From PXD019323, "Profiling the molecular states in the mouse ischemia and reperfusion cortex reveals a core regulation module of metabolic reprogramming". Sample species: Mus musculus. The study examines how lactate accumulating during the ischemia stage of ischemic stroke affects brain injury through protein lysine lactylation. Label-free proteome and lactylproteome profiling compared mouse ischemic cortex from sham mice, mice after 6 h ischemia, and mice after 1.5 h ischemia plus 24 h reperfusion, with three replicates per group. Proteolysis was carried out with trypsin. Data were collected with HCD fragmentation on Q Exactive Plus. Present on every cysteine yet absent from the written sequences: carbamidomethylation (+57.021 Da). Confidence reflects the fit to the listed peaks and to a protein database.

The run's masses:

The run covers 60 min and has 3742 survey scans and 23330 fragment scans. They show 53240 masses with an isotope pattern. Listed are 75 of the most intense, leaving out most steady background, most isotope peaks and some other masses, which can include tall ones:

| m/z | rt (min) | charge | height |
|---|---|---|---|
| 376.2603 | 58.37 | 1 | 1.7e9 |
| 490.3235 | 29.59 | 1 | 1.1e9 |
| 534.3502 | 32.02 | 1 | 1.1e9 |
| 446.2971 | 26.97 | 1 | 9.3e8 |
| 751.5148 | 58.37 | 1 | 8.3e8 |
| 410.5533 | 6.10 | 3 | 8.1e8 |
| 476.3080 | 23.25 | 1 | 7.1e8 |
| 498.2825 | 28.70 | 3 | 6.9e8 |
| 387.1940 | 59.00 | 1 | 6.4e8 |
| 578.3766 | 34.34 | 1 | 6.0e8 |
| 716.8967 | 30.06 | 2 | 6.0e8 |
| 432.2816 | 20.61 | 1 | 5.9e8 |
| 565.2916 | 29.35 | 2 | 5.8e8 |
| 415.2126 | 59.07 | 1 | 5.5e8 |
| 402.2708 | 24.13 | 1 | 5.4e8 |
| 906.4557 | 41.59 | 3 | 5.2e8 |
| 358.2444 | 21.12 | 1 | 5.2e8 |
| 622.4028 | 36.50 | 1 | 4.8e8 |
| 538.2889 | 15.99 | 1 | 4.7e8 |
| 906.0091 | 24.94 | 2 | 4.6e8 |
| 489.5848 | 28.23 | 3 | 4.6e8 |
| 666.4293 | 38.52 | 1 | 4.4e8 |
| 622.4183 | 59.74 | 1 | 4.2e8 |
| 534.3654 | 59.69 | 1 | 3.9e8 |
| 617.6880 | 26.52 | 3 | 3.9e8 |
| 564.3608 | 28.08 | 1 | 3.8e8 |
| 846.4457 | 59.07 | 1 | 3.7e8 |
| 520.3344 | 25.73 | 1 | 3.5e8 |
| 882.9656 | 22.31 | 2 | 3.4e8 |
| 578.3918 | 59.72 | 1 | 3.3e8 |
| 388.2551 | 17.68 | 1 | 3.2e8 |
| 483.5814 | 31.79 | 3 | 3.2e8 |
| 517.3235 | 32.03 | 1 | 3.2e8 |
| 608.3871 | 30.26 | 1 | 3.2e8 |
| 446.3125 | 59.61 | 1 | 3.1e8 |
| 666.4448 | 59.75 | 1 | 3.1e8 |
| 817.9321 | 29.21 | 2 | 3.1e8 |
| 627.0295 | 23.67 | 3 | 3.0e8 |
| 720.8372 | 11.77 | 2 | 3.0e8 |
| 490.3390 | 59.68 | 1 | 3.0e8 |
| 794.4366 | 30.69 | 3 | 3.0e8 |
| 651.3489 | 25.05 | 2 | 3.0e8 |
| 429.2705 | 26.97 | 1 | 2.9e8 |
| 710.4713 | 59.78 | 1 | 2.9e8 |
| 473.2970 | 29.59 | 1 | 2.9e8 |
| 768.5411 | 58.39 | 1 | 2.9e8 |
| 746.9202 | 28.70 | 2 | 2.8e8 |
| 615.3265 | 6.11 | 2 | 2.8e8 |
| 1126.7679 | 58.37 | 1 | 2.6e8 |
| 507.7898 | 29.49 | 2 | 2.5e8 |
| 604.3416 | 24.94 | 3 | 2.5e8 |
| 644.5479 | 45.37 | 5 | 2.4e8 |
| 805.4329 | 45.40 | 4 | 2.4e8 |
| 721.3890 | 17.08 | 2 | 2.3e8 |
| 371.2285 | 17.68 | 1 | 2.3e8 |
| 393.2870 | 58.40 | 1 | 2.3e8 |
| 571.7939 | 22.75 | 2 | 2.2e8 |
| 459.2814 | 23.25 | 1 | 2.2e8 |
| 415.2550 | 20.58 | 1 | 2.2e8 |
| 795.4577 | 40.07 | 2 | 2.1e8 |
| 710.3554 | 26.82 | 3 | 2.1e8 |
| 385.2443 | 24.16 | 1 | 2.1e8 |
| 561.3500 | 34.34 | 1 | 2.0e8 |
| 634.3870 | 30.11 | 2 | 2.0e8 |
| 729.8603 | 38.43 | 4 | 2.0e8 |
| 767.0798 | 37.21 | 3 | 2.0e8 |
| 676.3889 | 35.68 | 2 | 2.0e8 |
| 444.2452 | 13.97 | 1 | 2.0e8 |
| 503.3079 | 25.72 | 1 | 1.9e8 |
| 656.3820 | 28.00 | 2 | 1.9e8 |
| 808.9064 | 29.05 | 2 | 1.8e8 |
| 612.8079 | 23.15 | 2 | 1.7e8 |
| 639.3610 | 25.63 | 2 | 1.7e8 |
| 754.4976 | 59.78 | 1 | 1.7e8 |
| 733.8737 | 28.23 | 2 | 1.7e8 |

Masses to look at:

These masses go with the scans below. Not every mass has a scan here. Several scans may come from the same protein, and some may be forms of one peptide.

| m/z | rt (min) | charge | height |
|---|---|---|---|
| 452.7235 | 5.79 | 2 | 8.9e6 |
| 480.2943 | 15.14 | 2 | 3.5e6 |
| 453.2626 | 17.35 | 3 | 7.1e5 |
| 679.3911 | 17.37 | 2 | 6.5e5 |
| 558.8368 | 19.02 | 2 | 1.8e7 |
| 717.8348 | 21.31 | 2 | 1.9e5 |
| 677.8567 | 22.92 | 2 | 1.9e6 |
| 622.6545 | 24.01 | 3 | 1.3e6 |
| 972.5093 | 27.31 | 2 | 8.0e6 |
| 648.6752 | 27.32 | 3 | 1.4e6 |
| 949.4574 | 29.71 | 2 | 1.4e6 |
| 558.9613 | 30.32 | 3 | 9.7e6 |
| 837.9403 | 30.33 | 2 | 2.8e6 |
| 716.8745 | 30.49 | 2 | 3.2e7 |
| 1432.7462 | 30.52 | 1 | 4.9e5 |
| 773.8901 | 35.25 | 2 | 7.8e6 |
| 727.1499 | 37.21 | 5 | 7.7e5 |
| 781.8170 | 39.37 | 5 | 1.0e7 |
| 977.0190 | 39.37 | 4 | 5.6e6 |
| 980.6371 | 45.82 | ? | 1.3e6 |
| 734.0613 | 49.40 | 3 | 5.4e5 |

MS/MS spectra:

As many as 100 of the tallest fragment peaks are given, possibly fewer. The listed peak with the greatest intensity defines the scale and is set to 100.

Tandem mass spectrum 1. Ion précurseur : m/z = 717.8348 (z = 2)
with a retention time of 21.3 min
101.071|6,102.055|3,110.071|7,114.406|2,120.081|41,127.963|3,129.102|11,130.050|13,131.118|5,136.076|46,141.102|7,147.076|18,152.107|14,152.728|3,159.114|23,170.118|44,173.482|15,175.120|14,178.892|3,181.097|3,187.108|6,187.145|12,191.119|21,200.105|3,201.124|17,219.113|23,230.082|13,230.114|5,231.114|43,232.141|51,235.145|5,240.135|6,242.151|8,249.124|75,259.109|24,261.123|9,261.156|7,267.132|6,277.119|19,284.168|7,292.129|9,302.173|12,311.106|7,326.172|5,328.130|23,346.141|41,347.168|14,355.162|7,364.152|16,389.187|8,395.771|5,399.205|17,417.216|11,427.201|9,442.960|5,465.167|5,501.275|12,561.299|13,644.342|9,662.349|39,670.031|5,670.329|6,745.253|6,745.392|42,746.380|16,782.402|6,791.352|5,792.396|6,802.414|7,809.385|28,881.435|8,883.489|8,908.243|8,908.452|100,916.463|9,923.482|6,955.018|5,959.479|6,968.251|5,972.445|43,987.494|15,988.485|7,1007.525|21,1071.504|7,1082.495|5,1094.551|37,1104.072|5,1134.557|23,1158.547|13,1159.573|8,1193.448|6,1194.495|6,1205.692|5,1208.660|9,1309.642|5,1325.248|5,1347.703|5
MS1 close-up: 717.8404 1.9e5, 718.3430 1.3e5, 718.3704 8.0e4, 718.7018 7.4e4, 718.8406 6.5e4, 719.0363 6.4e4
Ions assigned: y1 = 175.120, y2 = 232.141, y3 = 347.168, y4 = 561.299, y5 = 662.349, y6 = 809.385, y7 = 972.445, y9 = 1158.547, b2 = 277.119, b3 = 364.152, y5-H2O = 644.342, y6-CH4SO = 745.392, y7-CH4SO = 908.452, y8-CH4SO = 1007.525, y9-CH4SO = 1094.551, b2-H2O = 259.109, b3-H2O = 346.141, a1 = 102.055, a2 = 249.124, imm. F = 120.081, imm. Y = 136.076
Rank 1: EFSVYM(ox)TK(hib)DGR, 90%

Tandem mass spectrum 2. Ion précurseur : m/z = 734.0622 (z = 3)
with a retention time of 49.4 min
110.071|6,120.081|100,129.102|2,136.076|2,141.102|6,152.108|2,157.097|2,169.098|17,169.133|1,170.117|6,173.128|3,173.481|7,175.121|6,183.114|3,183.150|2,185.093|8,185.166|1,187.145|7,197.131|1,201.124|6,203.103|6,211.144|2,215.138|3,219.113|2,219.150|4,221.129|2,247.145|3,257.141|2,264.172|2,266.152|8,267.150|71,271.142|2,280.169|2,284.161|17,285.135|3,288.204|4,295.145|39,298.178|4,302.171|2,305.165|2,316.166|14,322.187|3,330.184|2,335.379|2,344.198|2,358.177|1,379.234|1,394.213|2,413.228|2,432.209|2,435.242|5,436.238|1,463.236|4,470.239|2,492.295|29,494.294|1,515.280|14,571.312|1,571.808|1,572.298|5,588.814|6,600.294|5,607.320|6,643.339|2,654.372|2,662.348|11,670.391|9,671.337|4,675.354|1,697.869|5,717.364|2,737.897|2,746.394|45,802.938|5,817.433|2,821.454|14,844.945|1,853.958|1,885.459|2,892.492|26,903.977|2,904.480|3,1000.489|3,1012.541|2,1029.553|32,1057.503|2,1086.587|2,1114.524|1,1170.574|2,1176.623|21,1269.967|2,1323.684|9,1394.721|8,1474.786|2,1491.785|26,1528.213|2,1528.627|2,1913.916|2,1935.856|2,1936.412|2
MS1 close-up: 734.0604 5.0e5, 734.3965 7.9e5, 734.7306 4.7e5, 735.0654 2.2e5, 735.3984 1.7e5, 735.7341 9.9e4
Ions assigned: y1 = 175.121, y2 = 322.187, y4 = 492.295, y5 = 607.320, y6 = 821.454, y7 = 892.492, y8 = 1029.553, y8^2+ = 515.280, y9 = 1176.623, y9^2+ = 588.814, y10 = 1323.684, y10^2+ = 662.348, y11 = 1394.721, y11^2+ = 697.869, y12 = 1491.785, y12^2+ = 746.394, y13^2+ = 802.938, y15^2+ = 903.977, b2 = 295.145, b3 = 394.213, y2-NH3 = 305.165, y14-NH3^2+ = 844.945, a2 = 267.150, PA-CO internal = 141.102, PA internal = 169.098, VT-CO internal = 173.128, VT-H2O internal = 183.114, LP-CO internal = 183.150, TT-H2O internal = 185.093, TL-CO internal = 187.145, TL-H2O internal = 197.131, VT internal = 201.124, TT internal = 203.103, LP internal = 211.144, TL internal = 215.138, AF internal = 219.113, FV-CO internal = 219.150, FV internal = 247.145, FH-CO internal = 257.141, VTT-H2O internal = 284.161, FH internal = 285.135, VTT internal = 302.171, PAF internal = 316.166, PAFF internal = 463.236, PAFFH internal = 600.294, PAFFHA internal = 671.337, imm. H = 110.071, imm. F = 120.081, y15^2+ isotope = 904.480
Rank 1: FFVTTLPAFFHAK(hib)DGIFR, 90%

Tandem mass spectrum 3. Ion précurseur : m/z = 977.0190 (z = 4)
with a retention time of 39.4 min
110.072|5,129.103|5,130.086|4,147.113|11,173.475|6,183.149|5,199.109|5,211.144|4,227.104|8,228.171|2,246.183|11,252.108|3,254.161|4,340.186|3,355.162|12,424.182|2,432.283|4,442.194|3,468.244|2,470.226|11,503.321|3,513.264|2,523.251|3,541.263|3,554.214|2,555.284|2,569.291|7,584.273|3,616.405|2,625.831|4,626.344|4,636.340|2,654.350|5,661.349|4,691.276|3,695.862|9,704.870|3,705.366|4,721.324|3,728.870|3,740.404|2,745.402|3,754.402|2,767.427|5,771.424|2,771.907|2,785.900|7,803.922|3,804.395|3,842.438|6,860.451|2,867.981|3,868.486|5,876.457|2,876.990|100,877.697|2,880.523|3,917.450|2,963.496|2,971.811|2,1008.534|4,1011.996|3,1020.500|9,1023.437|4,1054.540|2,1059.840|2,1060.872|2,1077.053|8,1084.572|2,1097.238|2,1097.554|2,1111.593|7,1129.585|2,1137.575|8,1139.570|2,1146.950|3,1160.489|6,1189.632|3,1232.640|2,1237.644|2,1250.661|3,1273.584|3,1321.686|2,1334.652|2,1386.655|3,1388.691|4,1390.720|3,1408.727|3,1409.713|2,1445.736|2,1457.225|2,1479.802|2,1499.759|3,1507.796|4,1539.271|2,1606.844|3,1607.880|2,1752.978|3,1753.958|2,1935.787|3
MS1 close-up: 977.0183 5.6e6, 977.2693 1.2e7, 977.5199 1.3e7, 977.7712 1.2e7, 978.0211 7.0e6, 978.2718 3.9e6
Ions assigned: y1 = 147.113, y2 = 246.183, y4 = 432.283, y5 = 503.321, y6 = 616.405, y14 = 1752.978, y14^2+ = 876.990, y19^2+ = 1111.593, y28^3+ = 1084.572, b2 = 211.144, b3 = 340.186, b4 = 468.244, b5 = 555.284, b6 = 654.350, b7 = 767.427, b8 = 880.523, b15^2+ = 842.438, b20^2+ = 1077.053, b28^3+ = 1097.238, y1-H2O = 129.103, y1-NH3 = 130.086, y2-H2O = 228.171, y14-H2O^2+ = 867.981, y14-NH3^2+ = 868.486, y18-NH3^2+ = 1054.540, b6-H2O = 636.340, a2 = 183.149, PT internal = 199.109, PE internal = 227.104, HN internal = 252.108, PR internal = 254.161, PEQ internal = 355.162, PEQS internal = 442.194, PTGVD internal = 470.226, PEQSV internal = 541.263, imm. H = 110.072
Rank 1: IPEQSVLLLHACAHNPTGVDPRPEQWK(hib)EIASVVK, 35%

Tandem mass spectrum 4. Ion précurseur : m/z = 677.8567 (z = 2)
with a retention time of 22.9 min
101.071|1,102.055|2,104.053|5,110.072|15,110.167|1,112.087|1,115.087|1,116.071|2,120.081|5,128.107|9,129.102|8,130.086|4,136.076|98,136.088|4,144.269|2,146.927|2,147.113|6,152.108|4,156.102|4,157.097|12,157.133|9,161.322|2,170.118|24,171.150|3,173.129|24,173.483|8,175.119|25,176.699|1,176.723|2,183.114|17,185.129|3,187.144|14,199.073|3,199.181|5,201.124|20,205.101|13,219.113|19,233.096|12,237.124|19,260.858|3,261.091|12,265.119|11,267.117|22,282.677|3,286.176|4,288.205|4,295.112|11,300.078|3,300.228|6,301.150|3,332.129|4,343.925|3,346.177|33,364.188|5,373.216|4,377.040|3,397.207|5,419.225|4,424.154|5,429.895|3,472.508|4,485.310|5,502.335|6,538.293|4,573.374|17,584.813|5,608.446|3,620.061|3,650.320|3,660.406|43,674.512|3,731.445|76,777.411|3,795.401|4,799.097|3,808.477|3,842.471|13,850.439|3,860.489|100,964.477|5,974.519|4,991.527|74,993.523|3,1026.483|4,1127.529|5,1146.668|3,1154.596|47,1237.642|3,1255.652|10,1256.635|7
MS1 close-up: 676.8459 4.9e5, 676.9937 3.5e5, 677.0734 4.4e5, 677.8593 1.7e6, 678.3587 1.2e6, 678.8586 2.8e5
Ions assigned: y1 = 175.119, y2 = 288.205, y3 = 502.335, y4 = 573.374, y5 = 660.406, y6 = 731.445, y7 = 860.489, y8 = 991.527, y9 = 1154.596, b2 = 201.124, b3 = 364.188, y3-NH3 = 485.310, y7-H2O = 842.471, b2-H2O = 183.114, b3-H2O = 346.177, a2 = 173.129, ME-CO internal = 233.096, TY-CO internal = 237.124, ME internal = 261.091, TY internal = 265.119, YM-CO internal = 267.117, AK(hib) internal = 286.176, YM internal = 295.112, MEA internal = 332.129, YME internal = 424.154, imm. E = 102.055, imm. M = 104.053, imm. R-NH3 = 112.087, imm. Y = 136.076
Rank 1: VTYMEASAK(hib)IR, 90%

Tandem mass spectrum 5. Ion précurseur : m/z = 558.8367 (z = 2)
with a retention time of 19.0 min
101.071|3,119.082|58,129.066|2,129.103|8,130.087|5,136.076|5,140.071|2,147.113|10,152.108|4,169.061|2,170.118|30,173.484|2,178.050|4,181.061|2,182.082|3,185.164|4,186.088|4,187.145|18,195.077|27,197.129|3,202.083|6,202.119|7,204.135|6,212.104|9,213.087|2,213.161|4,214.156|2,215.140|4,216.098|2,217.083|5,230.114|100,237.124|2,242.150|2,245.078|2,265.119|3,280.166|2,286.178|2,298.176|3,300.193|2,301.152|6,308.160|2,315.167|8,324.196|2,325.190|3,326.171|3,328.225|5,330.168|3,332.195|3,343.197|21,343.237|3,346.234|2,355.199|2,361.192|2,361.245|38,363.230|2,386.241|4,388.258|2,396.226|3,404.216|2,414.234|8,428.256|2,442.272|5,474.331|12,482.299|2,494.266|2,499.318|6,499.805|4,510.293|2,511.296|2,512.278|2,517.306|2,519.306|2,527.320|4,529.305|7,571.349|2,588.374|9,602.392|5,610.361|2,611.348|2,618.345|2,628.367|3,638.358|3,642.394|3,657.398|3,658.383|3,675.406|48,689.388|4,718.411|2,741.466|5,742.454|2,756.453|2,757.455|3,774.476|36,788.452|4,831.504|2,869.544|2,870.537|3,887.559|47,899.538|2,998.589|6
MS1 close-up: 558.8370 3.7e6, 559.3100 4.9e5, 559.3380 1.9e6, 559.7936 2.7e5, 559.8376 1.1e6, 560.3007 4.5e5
Ions assigned: y1 = 147.113, y2 = 361.245, y3 = 474.331, y4 = 588.374, y5 = 675.406, y6 = 774.476, y7 = 887.559, b2 = 230.114, b3 = 343.197, b4 = 442.272, b5 = 529.305, y1-H2O = 129.103, y1-NH3 = 130.087, y2-H2O = 343.237, y4-NH3 = 571.349, y4-NH3^2+ = 286.178, y5-H2O = 657.398, y5-NH3 = 658.383, y6-NH3 = 757.455, y7-H2O = 869.544, y7-NH3 = 870.537, y8-NH3 = 998.589, y8-NH3^2+ = 499.805, b2-H2O = 212.104, b2-NH3 = 213.087, b3-H2O = 325.190, b3-NH3 = 326.171, b5-NH3 = 512.278, a2 = 202.119, LV-CO internal = 185.164, SN internal = 202.083, LV internal = 213.161, QL-CO internal = 214.156, QL internal = 242.150, LVS internal = 300.193, VSN internal = 301.152, SNL internal = 315.167, LK(hib) internal = 328.225, LVSN internal = 414.234, QLVS internal = 428.256, imm. Q = 101.071
Rank 1: TQLVSNLK(hib)K, 90%

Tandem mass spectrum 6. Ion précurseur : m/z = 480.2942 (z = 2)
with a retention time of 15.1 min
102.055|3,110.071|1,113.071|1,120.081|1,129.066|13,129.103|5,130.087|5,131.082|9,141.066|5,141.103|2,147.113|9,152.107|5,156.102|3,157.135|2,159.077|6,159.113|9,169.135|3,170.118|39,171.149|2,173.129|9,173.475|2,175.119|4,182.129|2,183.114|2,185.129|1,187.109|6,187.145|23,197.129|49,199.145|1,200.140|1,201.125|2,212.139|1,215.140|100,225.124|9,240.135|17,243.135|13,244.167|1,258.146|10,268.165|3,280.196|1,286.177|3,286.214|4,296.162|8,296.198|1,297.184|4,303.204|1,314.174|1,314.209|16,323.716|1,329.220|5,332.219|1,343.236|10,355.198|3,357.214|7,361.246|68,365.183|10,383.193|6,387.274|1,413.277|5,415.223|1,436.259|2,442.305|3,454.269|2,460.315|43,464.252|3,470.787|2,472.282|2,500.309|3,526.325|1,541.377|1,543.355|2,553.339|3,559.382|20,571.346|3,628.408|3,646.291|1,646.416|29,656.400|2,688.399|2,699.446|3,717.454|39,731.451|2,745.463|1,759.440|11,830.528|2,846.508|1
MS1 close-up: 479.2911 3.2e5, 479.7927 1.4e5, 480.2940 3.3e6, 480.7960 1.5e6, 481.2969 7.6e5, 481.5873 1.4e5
Ions assigned: y1 = 147.113, y2 = 361.246, y3 = 460.315, y4 = 559.382, y4^2+ = 280.196, y5 = 646.416, y6 = 717.454, b2 = 243.135, b3 = 314.174, y1-H2O = 129.103, y1-NH3 = 130.087, y2-H2O = 343.236, y3-H2O = 442.305, y4-H2O = 541.377, y5-H2O = 628.408, y6-H2O = 699.446, b2-H2O = 225.124, b3-H2O = 296.162, b4-H2O = 383.193, a1 = 102.055, a2 = 215.140, a3 = 286.177, AS-CO internal = 131.082, AS-H2O internal = 141.066, IA-CO internal = 157.135, AS internal = 159.077, SV-CO internal = 159.113, VV-CO internal = 171.149, IA internal = 185.129, SV internal = 187.109, VV internal = 199.145, ASV-H2O internal = 240.135, ASV internal = 258.146, VK(hib)-CO internal = 286.214, VK(hib) internal = 314.209, ASVV internal = 357.214, VVK(hib) internal = 413.277, SVVK(hib) internal = 500.309
Rank 1: EIASVVK(hib)K, 90%

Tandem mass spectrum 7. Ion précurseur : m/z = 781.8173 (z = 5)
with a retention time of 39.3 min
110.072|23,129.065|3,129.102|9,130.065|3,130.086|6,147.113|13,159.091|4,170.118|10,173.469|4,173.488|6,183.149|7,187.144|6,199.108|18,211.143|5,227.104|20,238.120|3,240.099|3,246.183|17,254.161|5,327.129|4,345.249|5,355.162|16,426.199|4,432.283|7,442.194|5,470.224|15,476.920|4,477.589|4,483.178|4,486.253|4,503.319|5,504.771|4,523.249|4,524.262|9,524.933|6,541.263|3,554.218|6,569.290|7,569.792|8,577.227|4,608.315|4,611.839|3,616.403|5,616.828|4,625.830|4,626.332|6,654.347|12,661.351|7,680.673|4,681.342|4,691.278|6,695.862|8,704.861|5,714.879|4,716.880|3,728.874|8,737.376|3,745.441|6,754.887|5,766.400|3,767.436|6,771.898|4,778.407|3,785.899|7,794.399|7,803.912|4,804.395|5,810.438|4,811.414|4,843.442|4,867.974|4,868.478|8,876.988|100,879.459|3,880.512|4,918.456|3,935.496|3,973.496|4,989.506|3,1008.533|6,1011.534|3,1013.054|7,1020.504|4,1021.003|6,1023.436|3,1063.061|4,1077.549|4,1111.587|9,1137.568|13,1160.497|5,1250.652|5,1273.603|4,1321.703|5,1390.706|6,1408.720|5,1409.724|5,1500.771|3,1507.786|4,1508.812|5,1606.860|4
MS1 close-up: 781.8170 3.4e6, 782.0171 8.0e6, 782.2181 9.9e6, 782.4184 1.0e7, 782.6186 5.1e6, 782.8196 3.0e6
Ions assigned: y1 = 147.113, y2 = 246.183, y3 = 345.249, y4 = 432.283, y5 = 503.319, y6 = 616.403, y7 = 745.441, y14^2+ = 876.988, y18^2+ = 1063.061, y19^2+ = 1111.587, b2 = 211.143, b6 = 654.347, b7 = 767.436, b8 = 880.512, b13^2+ = 716.880, y1-H2O = 129.102, y1-NH3 = 130.086, y14-H2O^2+ = 867.974, y14-NH3^2+ = 868.478, a2 = 183.149, prec-NH3^5+ = 778.407, PEQ internal = 355.162, PEQS internal = 442.194, PTGVD internal = 470.224, CAHN internal = 483.178, PEQSV internal = 541.263, PRPEQ internal = 608.315, PRPEQW internal = 794.399, imm. H = 110.072, imm. W = 159.091
Rank 1: IPEQSVLLLHACAHNPTGVDPRPEQWK(hib)EIASVVK, 30%

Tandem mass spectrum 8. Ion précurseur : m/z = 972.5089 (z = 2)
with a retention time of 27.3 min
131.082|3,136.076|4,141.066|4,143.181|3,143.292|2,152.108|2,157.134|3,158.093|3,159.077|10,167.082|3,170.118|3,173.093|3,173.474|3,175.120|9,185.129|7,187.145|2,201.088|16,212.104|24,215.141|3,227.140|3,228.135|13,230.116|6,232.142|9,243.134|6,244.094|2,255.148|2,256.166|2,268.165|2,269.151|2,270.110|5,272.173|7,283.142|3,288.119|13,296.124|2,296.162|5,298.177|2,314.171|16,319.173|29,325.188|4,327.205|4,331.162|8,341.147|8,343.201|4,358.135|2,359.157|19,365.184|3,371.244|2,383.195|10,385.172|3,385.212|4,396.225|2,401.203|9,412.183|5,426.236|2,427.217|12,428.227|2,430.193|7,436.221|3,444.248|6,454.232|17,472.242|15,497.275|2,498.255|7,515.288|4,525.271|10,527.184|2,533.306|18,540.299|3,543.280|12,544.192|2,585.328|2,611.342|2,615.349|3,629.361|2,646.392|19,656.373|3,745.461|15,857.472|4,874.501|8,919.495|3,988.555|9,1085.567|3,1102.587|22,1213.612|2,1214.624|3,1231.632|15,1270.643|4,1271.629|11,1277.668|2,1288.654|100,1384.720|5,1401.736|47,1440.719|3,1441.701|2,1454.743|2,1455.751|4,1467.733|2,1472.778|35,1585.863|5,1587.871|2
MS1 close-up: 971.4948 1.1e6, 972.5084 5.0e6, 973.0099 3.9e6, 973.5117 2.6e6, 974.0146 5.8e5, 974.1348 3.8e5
Ions assigned: y1 = 175.120, y2 = 232.142, y3 = 319.173, y4 = 533.306, y5 = 646.392, y6 = 745.461, y7 = 874.501, y8 = 988.555, y9 = 1102.587, y10 = 1231.632, y11 = 1288.654, y12 = 1401.736, y13 = 1472.778, y14 = 1585.863, b2 = 159.077, b3 = 230.116, b4 = 359.157, b5 = 472.242, b6 = 543.280, y1-NH3 = 158.093, y5-NH3 = 629.361, y7-NH3 = 857.472, y9-NH3 = 1085.567, y10-H2O = 1213.612, y11-H2O = 1270.643, y11-NH3 = 1271.629, y12-NH3 = 1384.720, y13-NH3 = 1455.751, b2-H2O = 141.066, b3-H2O = 212.104, b4-H2O = 341.147, b5-H2O = 454.232, b6-H2O = 525.271, a2 = 131.082, a4 = 331.162, a5 = 444.248, a6 = 515.288, LA-CO internal = 157.134, AE-CO internal = 173.093, LA internal = 185.129, AE internal = 201.088, EL-CO internal = 215.141, EL internal = 243.134, EN internal = 244.094, SAE-H2O internal = 270.110, SAE internal = 288.119, AEL-H2O internal = 296.162, AEL internal = 314.171, ENN internal = 358.135, AELA internal = 385.212, SAEL internal = 401.203, y10-H2O isotope = 1214.624
Rank 1: ASAELALGENNEVLK(hib)SGR, 90%

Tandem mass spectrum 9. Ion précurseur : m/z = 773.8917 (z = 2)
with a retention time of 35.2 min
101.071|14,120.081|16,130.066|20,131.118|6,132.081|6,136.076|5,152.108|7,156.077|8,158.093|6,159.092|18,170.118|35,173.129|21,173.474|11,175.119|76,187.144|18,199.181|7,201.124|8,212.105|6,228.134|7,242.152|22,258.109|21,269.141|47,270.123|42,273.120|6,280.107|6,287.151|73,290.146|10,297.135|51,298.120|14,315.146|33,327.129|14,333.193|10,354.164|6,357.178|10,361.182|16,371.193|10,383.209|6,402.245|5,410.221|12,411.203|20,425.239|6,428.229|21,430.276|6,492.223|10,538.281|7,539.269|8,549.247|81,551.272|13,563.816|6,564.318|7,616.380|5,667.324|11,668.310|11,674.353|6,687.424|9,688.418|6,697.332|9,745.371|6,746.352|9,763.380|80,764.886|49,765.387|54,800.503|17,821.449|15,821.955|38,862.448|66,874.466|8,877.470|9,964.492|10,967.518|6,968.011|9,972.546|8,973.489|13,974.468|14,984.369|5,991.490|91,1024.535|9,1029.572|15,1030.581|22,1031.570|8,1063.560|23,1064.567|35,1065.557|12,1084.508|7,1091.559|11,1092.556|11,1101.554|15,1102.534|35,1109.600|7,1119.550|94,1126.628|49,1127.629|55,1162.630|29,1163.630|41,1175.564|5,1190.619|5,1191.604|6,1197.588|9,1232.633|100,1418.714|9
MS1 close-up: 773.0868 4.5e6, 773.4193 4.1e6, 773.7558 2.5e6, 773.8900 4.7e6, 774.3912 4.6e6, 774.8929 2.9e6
Ions assigned: y1 = 175.119, y2 = 290.146, y3 = 361.182, y4 = 492.223, y5 = 549.247, y6 = 763.380, y7 = 862.448, y8 = 991.490, y9 = 1119.550, y10 = 1232.633, y11 = 1418.714, b2 = 315.146, b3 = 428.229, y1-NH3 = 158.093, y2-NH3 = 273.120, y6-H2O = 745.371, y6-NH3 = 746.352, y8-H2O = 973.489, y8-NH3 = 974.468, y9-H2O^2+ = 551.272, b2-H2O = 297.135, b2-NH3 = 298.120, b3-H2O = 410.221, b3-NH3 = 411.203, b4-H2O = 538.281, b5-H2O = 667.324, b5-NH3 = 668.310, a1 = 101.071, a2 = 287.151, prec-H2O^2+ = 764.886, LQ internal = 242.152, QE internal = 258.109, QEV internal = 357.178, LQE internal = 371.193, imm. W = 159.092, prec-H2O^2+ isotope = 765.387
Rank 1: QWLQEVK(hib)GMADR, 90%

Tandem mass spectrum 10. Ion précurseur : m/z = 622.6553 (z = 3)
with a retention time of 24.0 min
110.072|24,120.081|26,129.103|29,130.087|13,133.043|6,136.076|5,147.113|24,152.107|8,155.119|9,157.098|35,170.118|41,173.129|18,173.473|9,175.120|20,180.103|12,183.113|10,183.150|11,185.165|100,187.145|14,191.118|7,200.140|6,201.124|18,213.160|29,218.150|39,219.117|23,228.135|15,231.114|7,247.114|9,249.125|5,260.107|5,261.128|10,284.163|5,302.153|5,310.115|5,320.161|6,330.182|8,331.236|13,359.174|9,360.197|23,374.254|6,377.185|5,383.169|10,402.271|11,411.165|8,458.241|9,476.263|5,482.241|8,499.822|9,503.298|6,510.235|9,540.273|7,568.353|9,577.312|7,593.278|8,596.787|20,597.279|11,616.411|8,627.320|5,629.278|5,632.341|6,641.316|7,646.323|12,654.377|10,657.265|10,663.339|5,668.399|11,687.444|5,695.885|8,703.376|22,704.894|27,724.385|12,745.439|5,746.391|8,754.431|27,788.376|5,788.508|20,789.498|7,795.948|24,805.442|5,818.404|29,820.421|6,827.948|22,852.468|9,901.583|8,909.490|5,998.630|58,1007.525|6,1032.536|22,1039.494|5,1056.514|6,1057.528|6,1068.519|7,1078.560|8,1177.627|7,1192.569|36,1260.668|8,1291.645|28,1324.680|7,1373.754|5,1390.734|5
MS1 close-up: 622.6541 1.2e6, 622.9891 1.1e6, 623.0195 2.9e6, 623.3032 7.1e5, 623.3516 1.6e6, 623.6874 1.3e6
Ions assigned: y1 = 175.120, y3 = 374.254, y4 = 503.298, y5 = 632.341, y6 = 703.376, y7 = 818.404, y8 = 1032.536, y9 = 1192.569, y9^2+ = 596.787, y10 = 1291.645, y10^2+ = 646.323, b2 = 157.098, b3 = 228.135, b5-H2O = 458.241, a2 = 129.103, a3 = 200.140, AFT-H2O internal = 302.153, AFT internal = 320.161, VVC internal = 359.174, GAFT internal = 377.185, imm. F = 120.081, imm. C(cam) = 133.043
Rank 1: VGAFTVVCK(hib)DAEEAKR, 90%

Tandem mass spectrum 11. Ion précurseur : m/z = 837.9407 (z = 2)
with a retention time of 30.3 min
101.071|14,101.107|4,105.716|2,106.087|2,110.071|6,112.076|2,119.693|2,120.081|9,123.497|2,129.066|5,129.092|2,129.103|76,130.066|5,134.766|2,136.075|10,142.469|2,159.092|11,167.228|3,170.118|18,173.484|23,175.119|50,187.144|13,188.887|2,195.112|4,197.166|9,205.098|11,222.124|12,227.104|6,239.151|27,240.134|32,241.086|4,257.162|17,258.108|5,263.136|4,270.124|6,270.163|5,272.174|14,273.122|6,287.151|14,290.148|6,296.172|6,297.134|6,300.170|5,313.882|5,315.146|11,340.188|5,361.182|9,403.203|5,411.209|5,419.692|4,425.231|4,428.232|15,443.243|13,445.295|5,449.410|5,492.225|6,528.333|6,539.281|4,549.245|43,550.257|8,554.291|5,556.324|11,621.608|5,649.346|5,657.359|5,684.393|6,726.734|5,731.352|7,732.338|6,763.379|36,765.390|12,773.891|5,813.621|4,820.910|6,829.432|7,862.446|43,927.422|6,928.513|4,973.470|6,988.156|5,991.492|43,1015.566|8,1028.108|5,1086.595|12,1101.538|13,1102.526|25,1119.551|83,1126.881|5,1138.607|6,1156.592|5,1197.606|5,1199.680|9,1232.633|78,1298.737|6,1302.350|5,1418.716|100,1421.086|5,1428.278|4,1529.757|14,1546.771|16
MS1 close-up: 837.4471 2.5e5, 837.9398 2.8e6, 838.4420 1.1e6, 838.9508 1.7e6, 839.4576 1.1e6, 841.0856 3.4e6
Relative to scan 9, this peptide measures about 128.10 Da heavier. The peaks in common include scan 9's y4, y5, y6, y7, y8, y9, y10 and y11. Shifted by that mass: that scan's b2 to 443.243 (b3 here), b3 to 556.324 (b4 here).
Ions assigned: y1 = 175.119, y2 = 290.148, y3 = 361.182, y4 = 492.225, y5 = 549.245, y6 = 763.379, y7 = 862.446, y8 = 991.492, y9 = 1119.551, y10 = 1232.633, y11 = 1418.716, y12 = 1546.771, y12^2+ = 773.891, b2 = 257.162, b3 = 443.243, b4 = 556.324, y2-NH3 = 273.122, y9-H2O = 1101.538, y9-NH3 = 1102.526, y12-NH3 = 1529.757, b2-H2O = 239.151, b2-NH3 = 240.134, b3-H2O = 425.231, a1 = 101.107, a4 = 528.333, prec-NH3^2+ = 829.432, QE internal = 258.108, WL-CO internal = 272.174, QW-CO internal = 287.151, WL internal = 300.170, QW internal = 315.146, K(hib)GM internal = 403.203, QWL internal = 428.232, imm. Q = 101.071, imm. W = 159.092
Rank 1: KQWLQEVK(hib)GMADR, 90%

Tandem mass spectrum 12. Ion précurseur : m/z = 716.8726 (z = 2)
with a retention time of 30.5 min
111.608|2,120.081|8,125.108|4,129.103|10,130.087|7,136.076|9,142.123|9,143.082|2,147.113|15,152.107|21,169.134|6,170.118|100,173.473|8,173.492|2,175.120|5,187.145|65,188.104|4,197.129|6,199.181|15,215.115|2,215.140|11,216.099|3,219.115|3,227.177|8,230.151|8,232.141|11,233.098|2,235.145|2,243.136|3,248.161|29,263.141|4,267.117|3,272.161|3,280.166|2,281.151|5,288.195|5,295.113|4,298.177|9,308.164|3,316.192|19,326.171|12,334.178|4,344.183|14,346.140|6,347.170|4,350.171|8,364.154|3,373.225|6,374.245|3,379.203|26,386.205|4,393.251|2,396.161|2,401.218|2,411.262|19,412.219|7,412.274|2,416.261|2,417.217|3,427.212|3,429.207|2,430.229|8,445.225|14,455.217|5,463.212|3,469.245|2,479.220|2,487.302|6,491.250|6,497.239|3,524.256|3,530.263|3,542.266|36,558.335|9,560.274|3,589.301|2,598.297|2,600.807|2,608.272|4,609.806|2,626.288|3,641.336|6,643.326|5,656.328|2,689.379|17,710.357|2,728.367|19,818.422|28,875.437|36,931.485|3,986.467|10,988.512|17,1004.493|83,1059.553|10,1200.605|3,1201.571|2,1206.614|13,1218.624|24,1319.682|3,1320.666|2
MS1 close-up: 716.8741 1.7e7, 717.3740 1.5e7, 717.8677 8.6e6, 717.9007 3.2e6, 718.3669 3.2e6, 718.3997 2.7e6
Ions assigned: y1 = 147.113, y2 = 248.161, y3 = 379.203, y4 = 542.266, y5 = 641.336, y6 = 728.367, y7 = 875.437, y9^2+ = 609.806, b2 = 215.140, y1-H2O = 129.103, y1-NH3 = 130.087, y2-H2O = 230.151, y4-H2O = 524.256, y6-H2O = 710.357, y8-H2O = 986.467, y9-H2O = 1200.605, y9-H2O^2+ = 600.807, b2-H2O = 197.129, b3-H2O = 411.262, a2 = 187.145, MT internal = 233.098, VY-CO internal = 235.145, VY internal = 263.141, YM-CO internal = 267.117, YM internal = 295.113, K(hib)E-H2O internal = 326.171, FSV internal = 334.178, K(hib)E internal = 344.183, EFS-H2O internal = 346.140, SVY internal = 350.171, EFS internal = 364.154, YMT internal = 396.161, K(hib)EF internal = 491.250, FSVY internal = 497.239, imm. F = 120.081, imm. Y = 136.076
Rank 1: LTK(hib)EFSVYMTK, 90%

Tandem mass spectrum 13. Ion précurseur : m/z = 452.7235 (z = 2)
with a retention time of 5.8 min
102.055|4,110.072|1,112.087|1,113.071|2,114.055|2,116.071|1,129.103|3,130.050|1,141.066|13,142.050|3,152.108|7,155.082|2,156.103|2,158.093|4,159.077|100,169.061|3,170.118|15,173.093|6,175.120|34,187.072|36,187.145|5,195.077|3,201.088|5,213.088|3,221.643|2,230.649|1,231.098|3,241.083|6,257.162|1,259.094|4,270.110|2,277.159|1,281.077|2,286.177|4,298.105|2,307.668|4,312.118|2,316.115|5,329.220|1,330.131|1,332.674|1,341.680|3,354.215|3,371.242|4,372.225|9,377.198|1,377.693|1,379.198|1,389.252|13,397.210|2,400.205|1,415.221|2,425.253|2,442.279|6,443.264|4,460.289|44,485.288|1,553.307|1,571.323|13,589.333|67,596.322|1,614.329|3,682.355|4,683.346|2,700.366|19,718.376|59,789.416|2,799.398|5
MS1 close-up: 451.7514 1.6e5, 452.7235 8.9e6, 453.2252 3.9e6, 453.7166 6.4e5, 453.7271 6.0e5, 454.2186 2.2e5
Ions assigned: y1 = 175.120, y2 = 389.252, y3 = 460.289, y4 = 589.333, y5 = 718.376, y6 = 789.416, b2 = 187.072, b3 = 316.115, y1-NH3 = 158.093, y2-H2O = 371.242, y2-NH3 = 372.225, y3-H2O = 442.279, y3-NH3 = 443.264, y4-H2O = 571.323, y5-H2O = 700.366, b2-H2O = 169.061, b3-H2O = 298.105, a2 = 159.077, AE-CO internal = 173.093, AE internal = 201.088, EE-CO internal = 231.098, EE-H2O internal = 241.083, EE internal = 259.094, AK(hib) internal = 286.177, AEE-H2O internal = 312.118, AEE internal = 330.131, EAK(hib)-H2O internal = 397.210, EAK(hib) internal = 415.221, imm. E = 102.055, imm. R-NH3 = 112.087
Rank 1: DAEEAK(hib)R, 90%

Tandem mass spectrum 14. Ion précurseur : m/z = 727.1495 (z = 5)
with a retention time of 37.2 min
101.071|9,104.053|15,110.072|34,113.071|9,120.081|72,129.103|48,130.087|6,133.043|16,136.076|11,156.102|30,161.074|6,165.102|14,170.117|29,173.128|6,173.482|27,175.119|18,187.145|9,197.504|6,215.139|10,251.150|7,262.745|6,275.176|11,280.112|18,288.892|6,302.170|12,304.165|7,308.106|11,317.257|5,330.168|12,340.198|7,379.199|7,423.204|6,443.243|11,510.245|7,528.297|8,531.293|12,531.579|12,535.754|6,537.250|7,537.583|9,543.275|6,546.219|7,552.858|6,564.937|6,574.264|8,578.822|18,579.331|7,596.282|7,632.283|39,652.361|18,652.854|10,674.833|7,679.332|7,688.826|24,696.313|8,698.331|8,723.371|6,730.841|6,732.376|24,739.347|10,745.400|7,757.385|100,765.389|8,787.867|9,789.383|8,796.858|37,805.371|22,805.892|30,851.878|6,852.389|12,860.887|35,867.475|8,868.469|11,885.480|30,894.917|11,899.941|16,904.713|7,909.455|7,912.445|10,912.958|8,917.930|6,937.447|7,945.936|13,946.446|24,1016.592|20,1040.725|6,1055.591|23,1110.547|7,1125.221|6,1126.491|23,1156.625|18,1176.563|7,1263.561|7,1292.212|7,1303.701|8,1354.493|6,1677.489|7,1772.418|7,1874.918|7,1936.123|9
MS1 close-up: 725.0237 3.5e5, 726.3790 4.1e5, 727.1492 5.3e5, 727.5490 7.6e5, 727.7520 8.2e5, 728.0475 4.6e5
Ions assigned: y1 = 175.119, y2 = 304.165, y4 = 531.293, y6 = 757.385, y6^2+ = 379.199, y7 = 885.480, y7^2+ = 443.243, y9 = 1055.591, y9^2+ = 528.297, y10 = 1156.625, y10^2+ = 578.822, y11 = 1303.701, y11^2+ = 652.361, y12^2+ = 732.376, y13^2+ = 805.892, y15^2+ = 899.941, b2 = 330.168, b9 = 1126.491, b10 = 1263.561, b10^2+ = 632.283, b11^2+ = 688.826, b12^2+ = 739.347, b13^2+ = 796.858, b13^3+ = 531.579, b14^2+ = 860.887, b14^3+ = 574.264, b16^2+ = 945.936, y7-H2O = 867.475, y7-NH3 = 868.469, y12-H2O^2+ = 723.371, y20-NH3^2+ = 1176.563, b12-NH3^2+ = 730.841, b13-H2O^2+ = 787.867, b14-H2O^2+ = 851.878, b14-NH3^2+ = 852.389, a1 = 173.128, a2 = 302.170, IT-CO internal = 187.145, IT internal = 215.139, HI internal = 251.150, FC-CO internal = 280.112, FC internal = 308.106, imm. Q = 101.071, imm. M = 104.053, imm. H = 110.072, imm. F = 120.081, imm. C(cam) = 133.043
Rank 1: K(lac)EGSSHNWQHITDQIGMFCFTGLKPEQVER, 60%

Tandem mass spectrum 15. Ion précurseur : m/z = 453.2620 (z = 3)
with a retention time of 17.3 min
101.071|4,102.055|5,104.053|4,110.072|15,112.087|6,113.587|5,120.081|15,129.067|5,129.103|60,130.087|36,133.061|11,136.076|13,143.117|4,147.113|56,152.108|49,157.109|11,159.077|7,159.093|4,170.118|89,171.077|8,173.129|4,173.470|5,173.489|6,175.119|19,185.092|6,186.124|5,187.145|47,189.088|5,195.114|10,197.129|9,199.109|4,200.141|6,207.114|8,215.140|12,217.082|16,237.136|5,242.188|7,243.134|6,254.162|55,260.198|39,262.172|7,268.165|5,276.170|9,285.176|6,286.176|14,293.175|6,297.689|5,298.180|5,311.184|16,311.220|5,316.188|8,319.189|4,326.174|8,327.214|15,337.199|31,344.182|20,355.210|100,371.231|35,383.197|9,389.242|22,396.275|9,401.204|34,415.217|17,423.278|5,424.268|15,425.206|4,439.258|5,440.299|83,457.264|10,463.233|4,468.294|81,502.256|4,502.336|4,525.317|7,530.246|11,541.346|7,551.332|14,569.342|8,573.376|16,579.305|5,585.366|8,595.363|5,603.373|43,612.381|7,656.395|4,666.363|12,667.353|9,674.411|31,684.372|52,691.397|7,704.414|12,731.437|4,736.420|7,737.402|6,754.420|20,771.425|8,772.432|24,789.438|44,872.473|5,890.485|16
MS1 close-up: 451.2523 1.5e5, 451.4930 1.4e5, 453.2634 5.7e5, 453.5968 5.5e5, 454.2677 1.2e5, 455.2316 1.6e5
Ions assigned: y1 = 147.113, y2 = 260.198, y3 = 389.242, y4 = 603.373, y5 = 674.411, y6 = 789.438, y7 = 890.485, b2 = 254.162, b3 = 355.210, b4 = 468.294, b5 = 569.342, b5^2+ = 285.176, b6 = 684.372, y1-H2O = 129.103, y1-NH3 = 130.087, y2-H2O = 242.188, y3-H2O = 371.231, y4-H2O = 585.366, y5-H2O = 656.395, y6-H2O = 771.425, y7-H2O = 872.473, b2-NH3 = 237.136, b3-H2O = 337.199, b5-H2O = 551.332, b5-H2O^2+ = 276.170, b6-H2O = 666.363, b7-H2O = 737.402, a3 = 327.214, a4 = 440.299, a5 = 541.346, TL-CO internal = 187.145, TD-CO internal = 189.088, TL-H2O internal = 197.129, PT internal = 199.109, TL internal = 215.140, TD internal = 217.082, EL internal = 243.134, AK(hib) internal = 286.176, TLT-H2O internal = 298.180, TLT internal = 316.188, K(hib)E-H2O internal = 326.174, K(hib)E internal = 344.182, DAK(hib) internal = 401.204, AK(hib)E internal = 415.217, K(hib)EL-H2O internal = 439.258, K(hib)EL internal = 457.264, DAK(hib)E internal = 530.246, imm. E = 102.055, imm. R-NH3 = 112.087
Rank 1: RPTLTDAK(hib)ELK, 90%

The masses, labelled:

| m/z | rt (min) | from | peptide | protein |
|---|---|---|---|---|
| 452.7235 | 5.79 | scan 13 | DAEEAK(hib)R | Got2 |
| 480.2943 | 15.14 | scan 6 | EIASVVK(hib)K | Got2 |
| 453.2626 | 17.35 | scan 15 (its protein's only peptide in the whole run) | RPTLTDAK(hib)ELK | Dgkb (rests on one peptide) |
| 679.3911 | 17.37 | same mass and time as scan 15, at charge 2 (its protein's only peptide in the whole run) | RPTLTDAK(hib)ELK | Dgkb (rests on one peptide) |
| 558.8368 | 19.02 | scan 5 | TQLVSNLK(hib)K | Got2 |
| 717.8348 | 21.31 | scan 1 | EFSVYM(ox)TK(hib)DGR | Got2 |
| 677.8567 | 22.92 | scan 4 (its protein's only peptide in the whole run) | VTYMEASAK(hib)IR | Rras2 (rests on one peptide) |
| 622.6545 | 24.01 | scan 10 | VGAFTVVCK(hib)DAEEAKR | Got2 |
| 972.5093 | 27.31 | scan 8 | ASAELALGENNEVLK(hib)SGR | Got2 |
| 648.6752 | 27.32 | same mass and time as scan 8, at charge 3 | ASAELALGENNEVLK(hib)SGR | Got2 |
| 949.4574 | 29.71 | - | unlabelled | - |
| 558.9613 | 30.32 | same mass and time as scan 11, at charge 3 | KQWLQEVK(hib)GMADR | Got2 |
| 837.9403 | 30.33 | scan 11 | KQWLQEVK(hib)GMADR | Got2 |
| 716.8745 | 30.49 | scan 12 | LTK(hib)EFSVYMTK | Got2 |
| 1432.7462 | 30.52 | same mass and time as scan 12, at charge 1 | LTK(hib)EFSVYMTK | Got2 |
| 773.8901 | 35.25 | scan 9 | QWLQEVK(hib)GMADR | Got2 |
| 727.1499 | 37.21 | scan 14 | K(lac)EGSSHNWQHITDQIGMFCFTGLKPEQVER (uncertain) | Got2, if the peptide is right |
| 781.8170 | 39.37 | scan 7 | IPEQSVLLLHACAHNPTGVDPRPEQWK(hib)EIASVVK (only a guess) | Got2, if the peptide is right |
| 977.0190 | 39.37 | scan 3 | IPEQSVLLLHACAHNPTGVDPRPEQWK(hib)EIASVVK (only a guess) | Got2, if the peptide is right |
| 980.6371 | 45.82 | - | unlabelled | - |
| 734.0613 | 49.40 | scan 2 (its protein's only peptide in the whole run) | FFVTTLPAFFHAK(hib)DGIFR | Tmx4 (rests on one peptide) |

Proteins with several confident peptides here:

- Scans 1, 5, 6, 8, 9, 10, 11, 12 and 13: 9 peptides of Aspartate aminotransferase, mitochondrial (Got2, P05202). These scans cover residues 108-125, 228-235, 288-303, 338-350, 356-364 and 394-407 of its 430 residues. Scans 3, 7 and 14 may belong here too.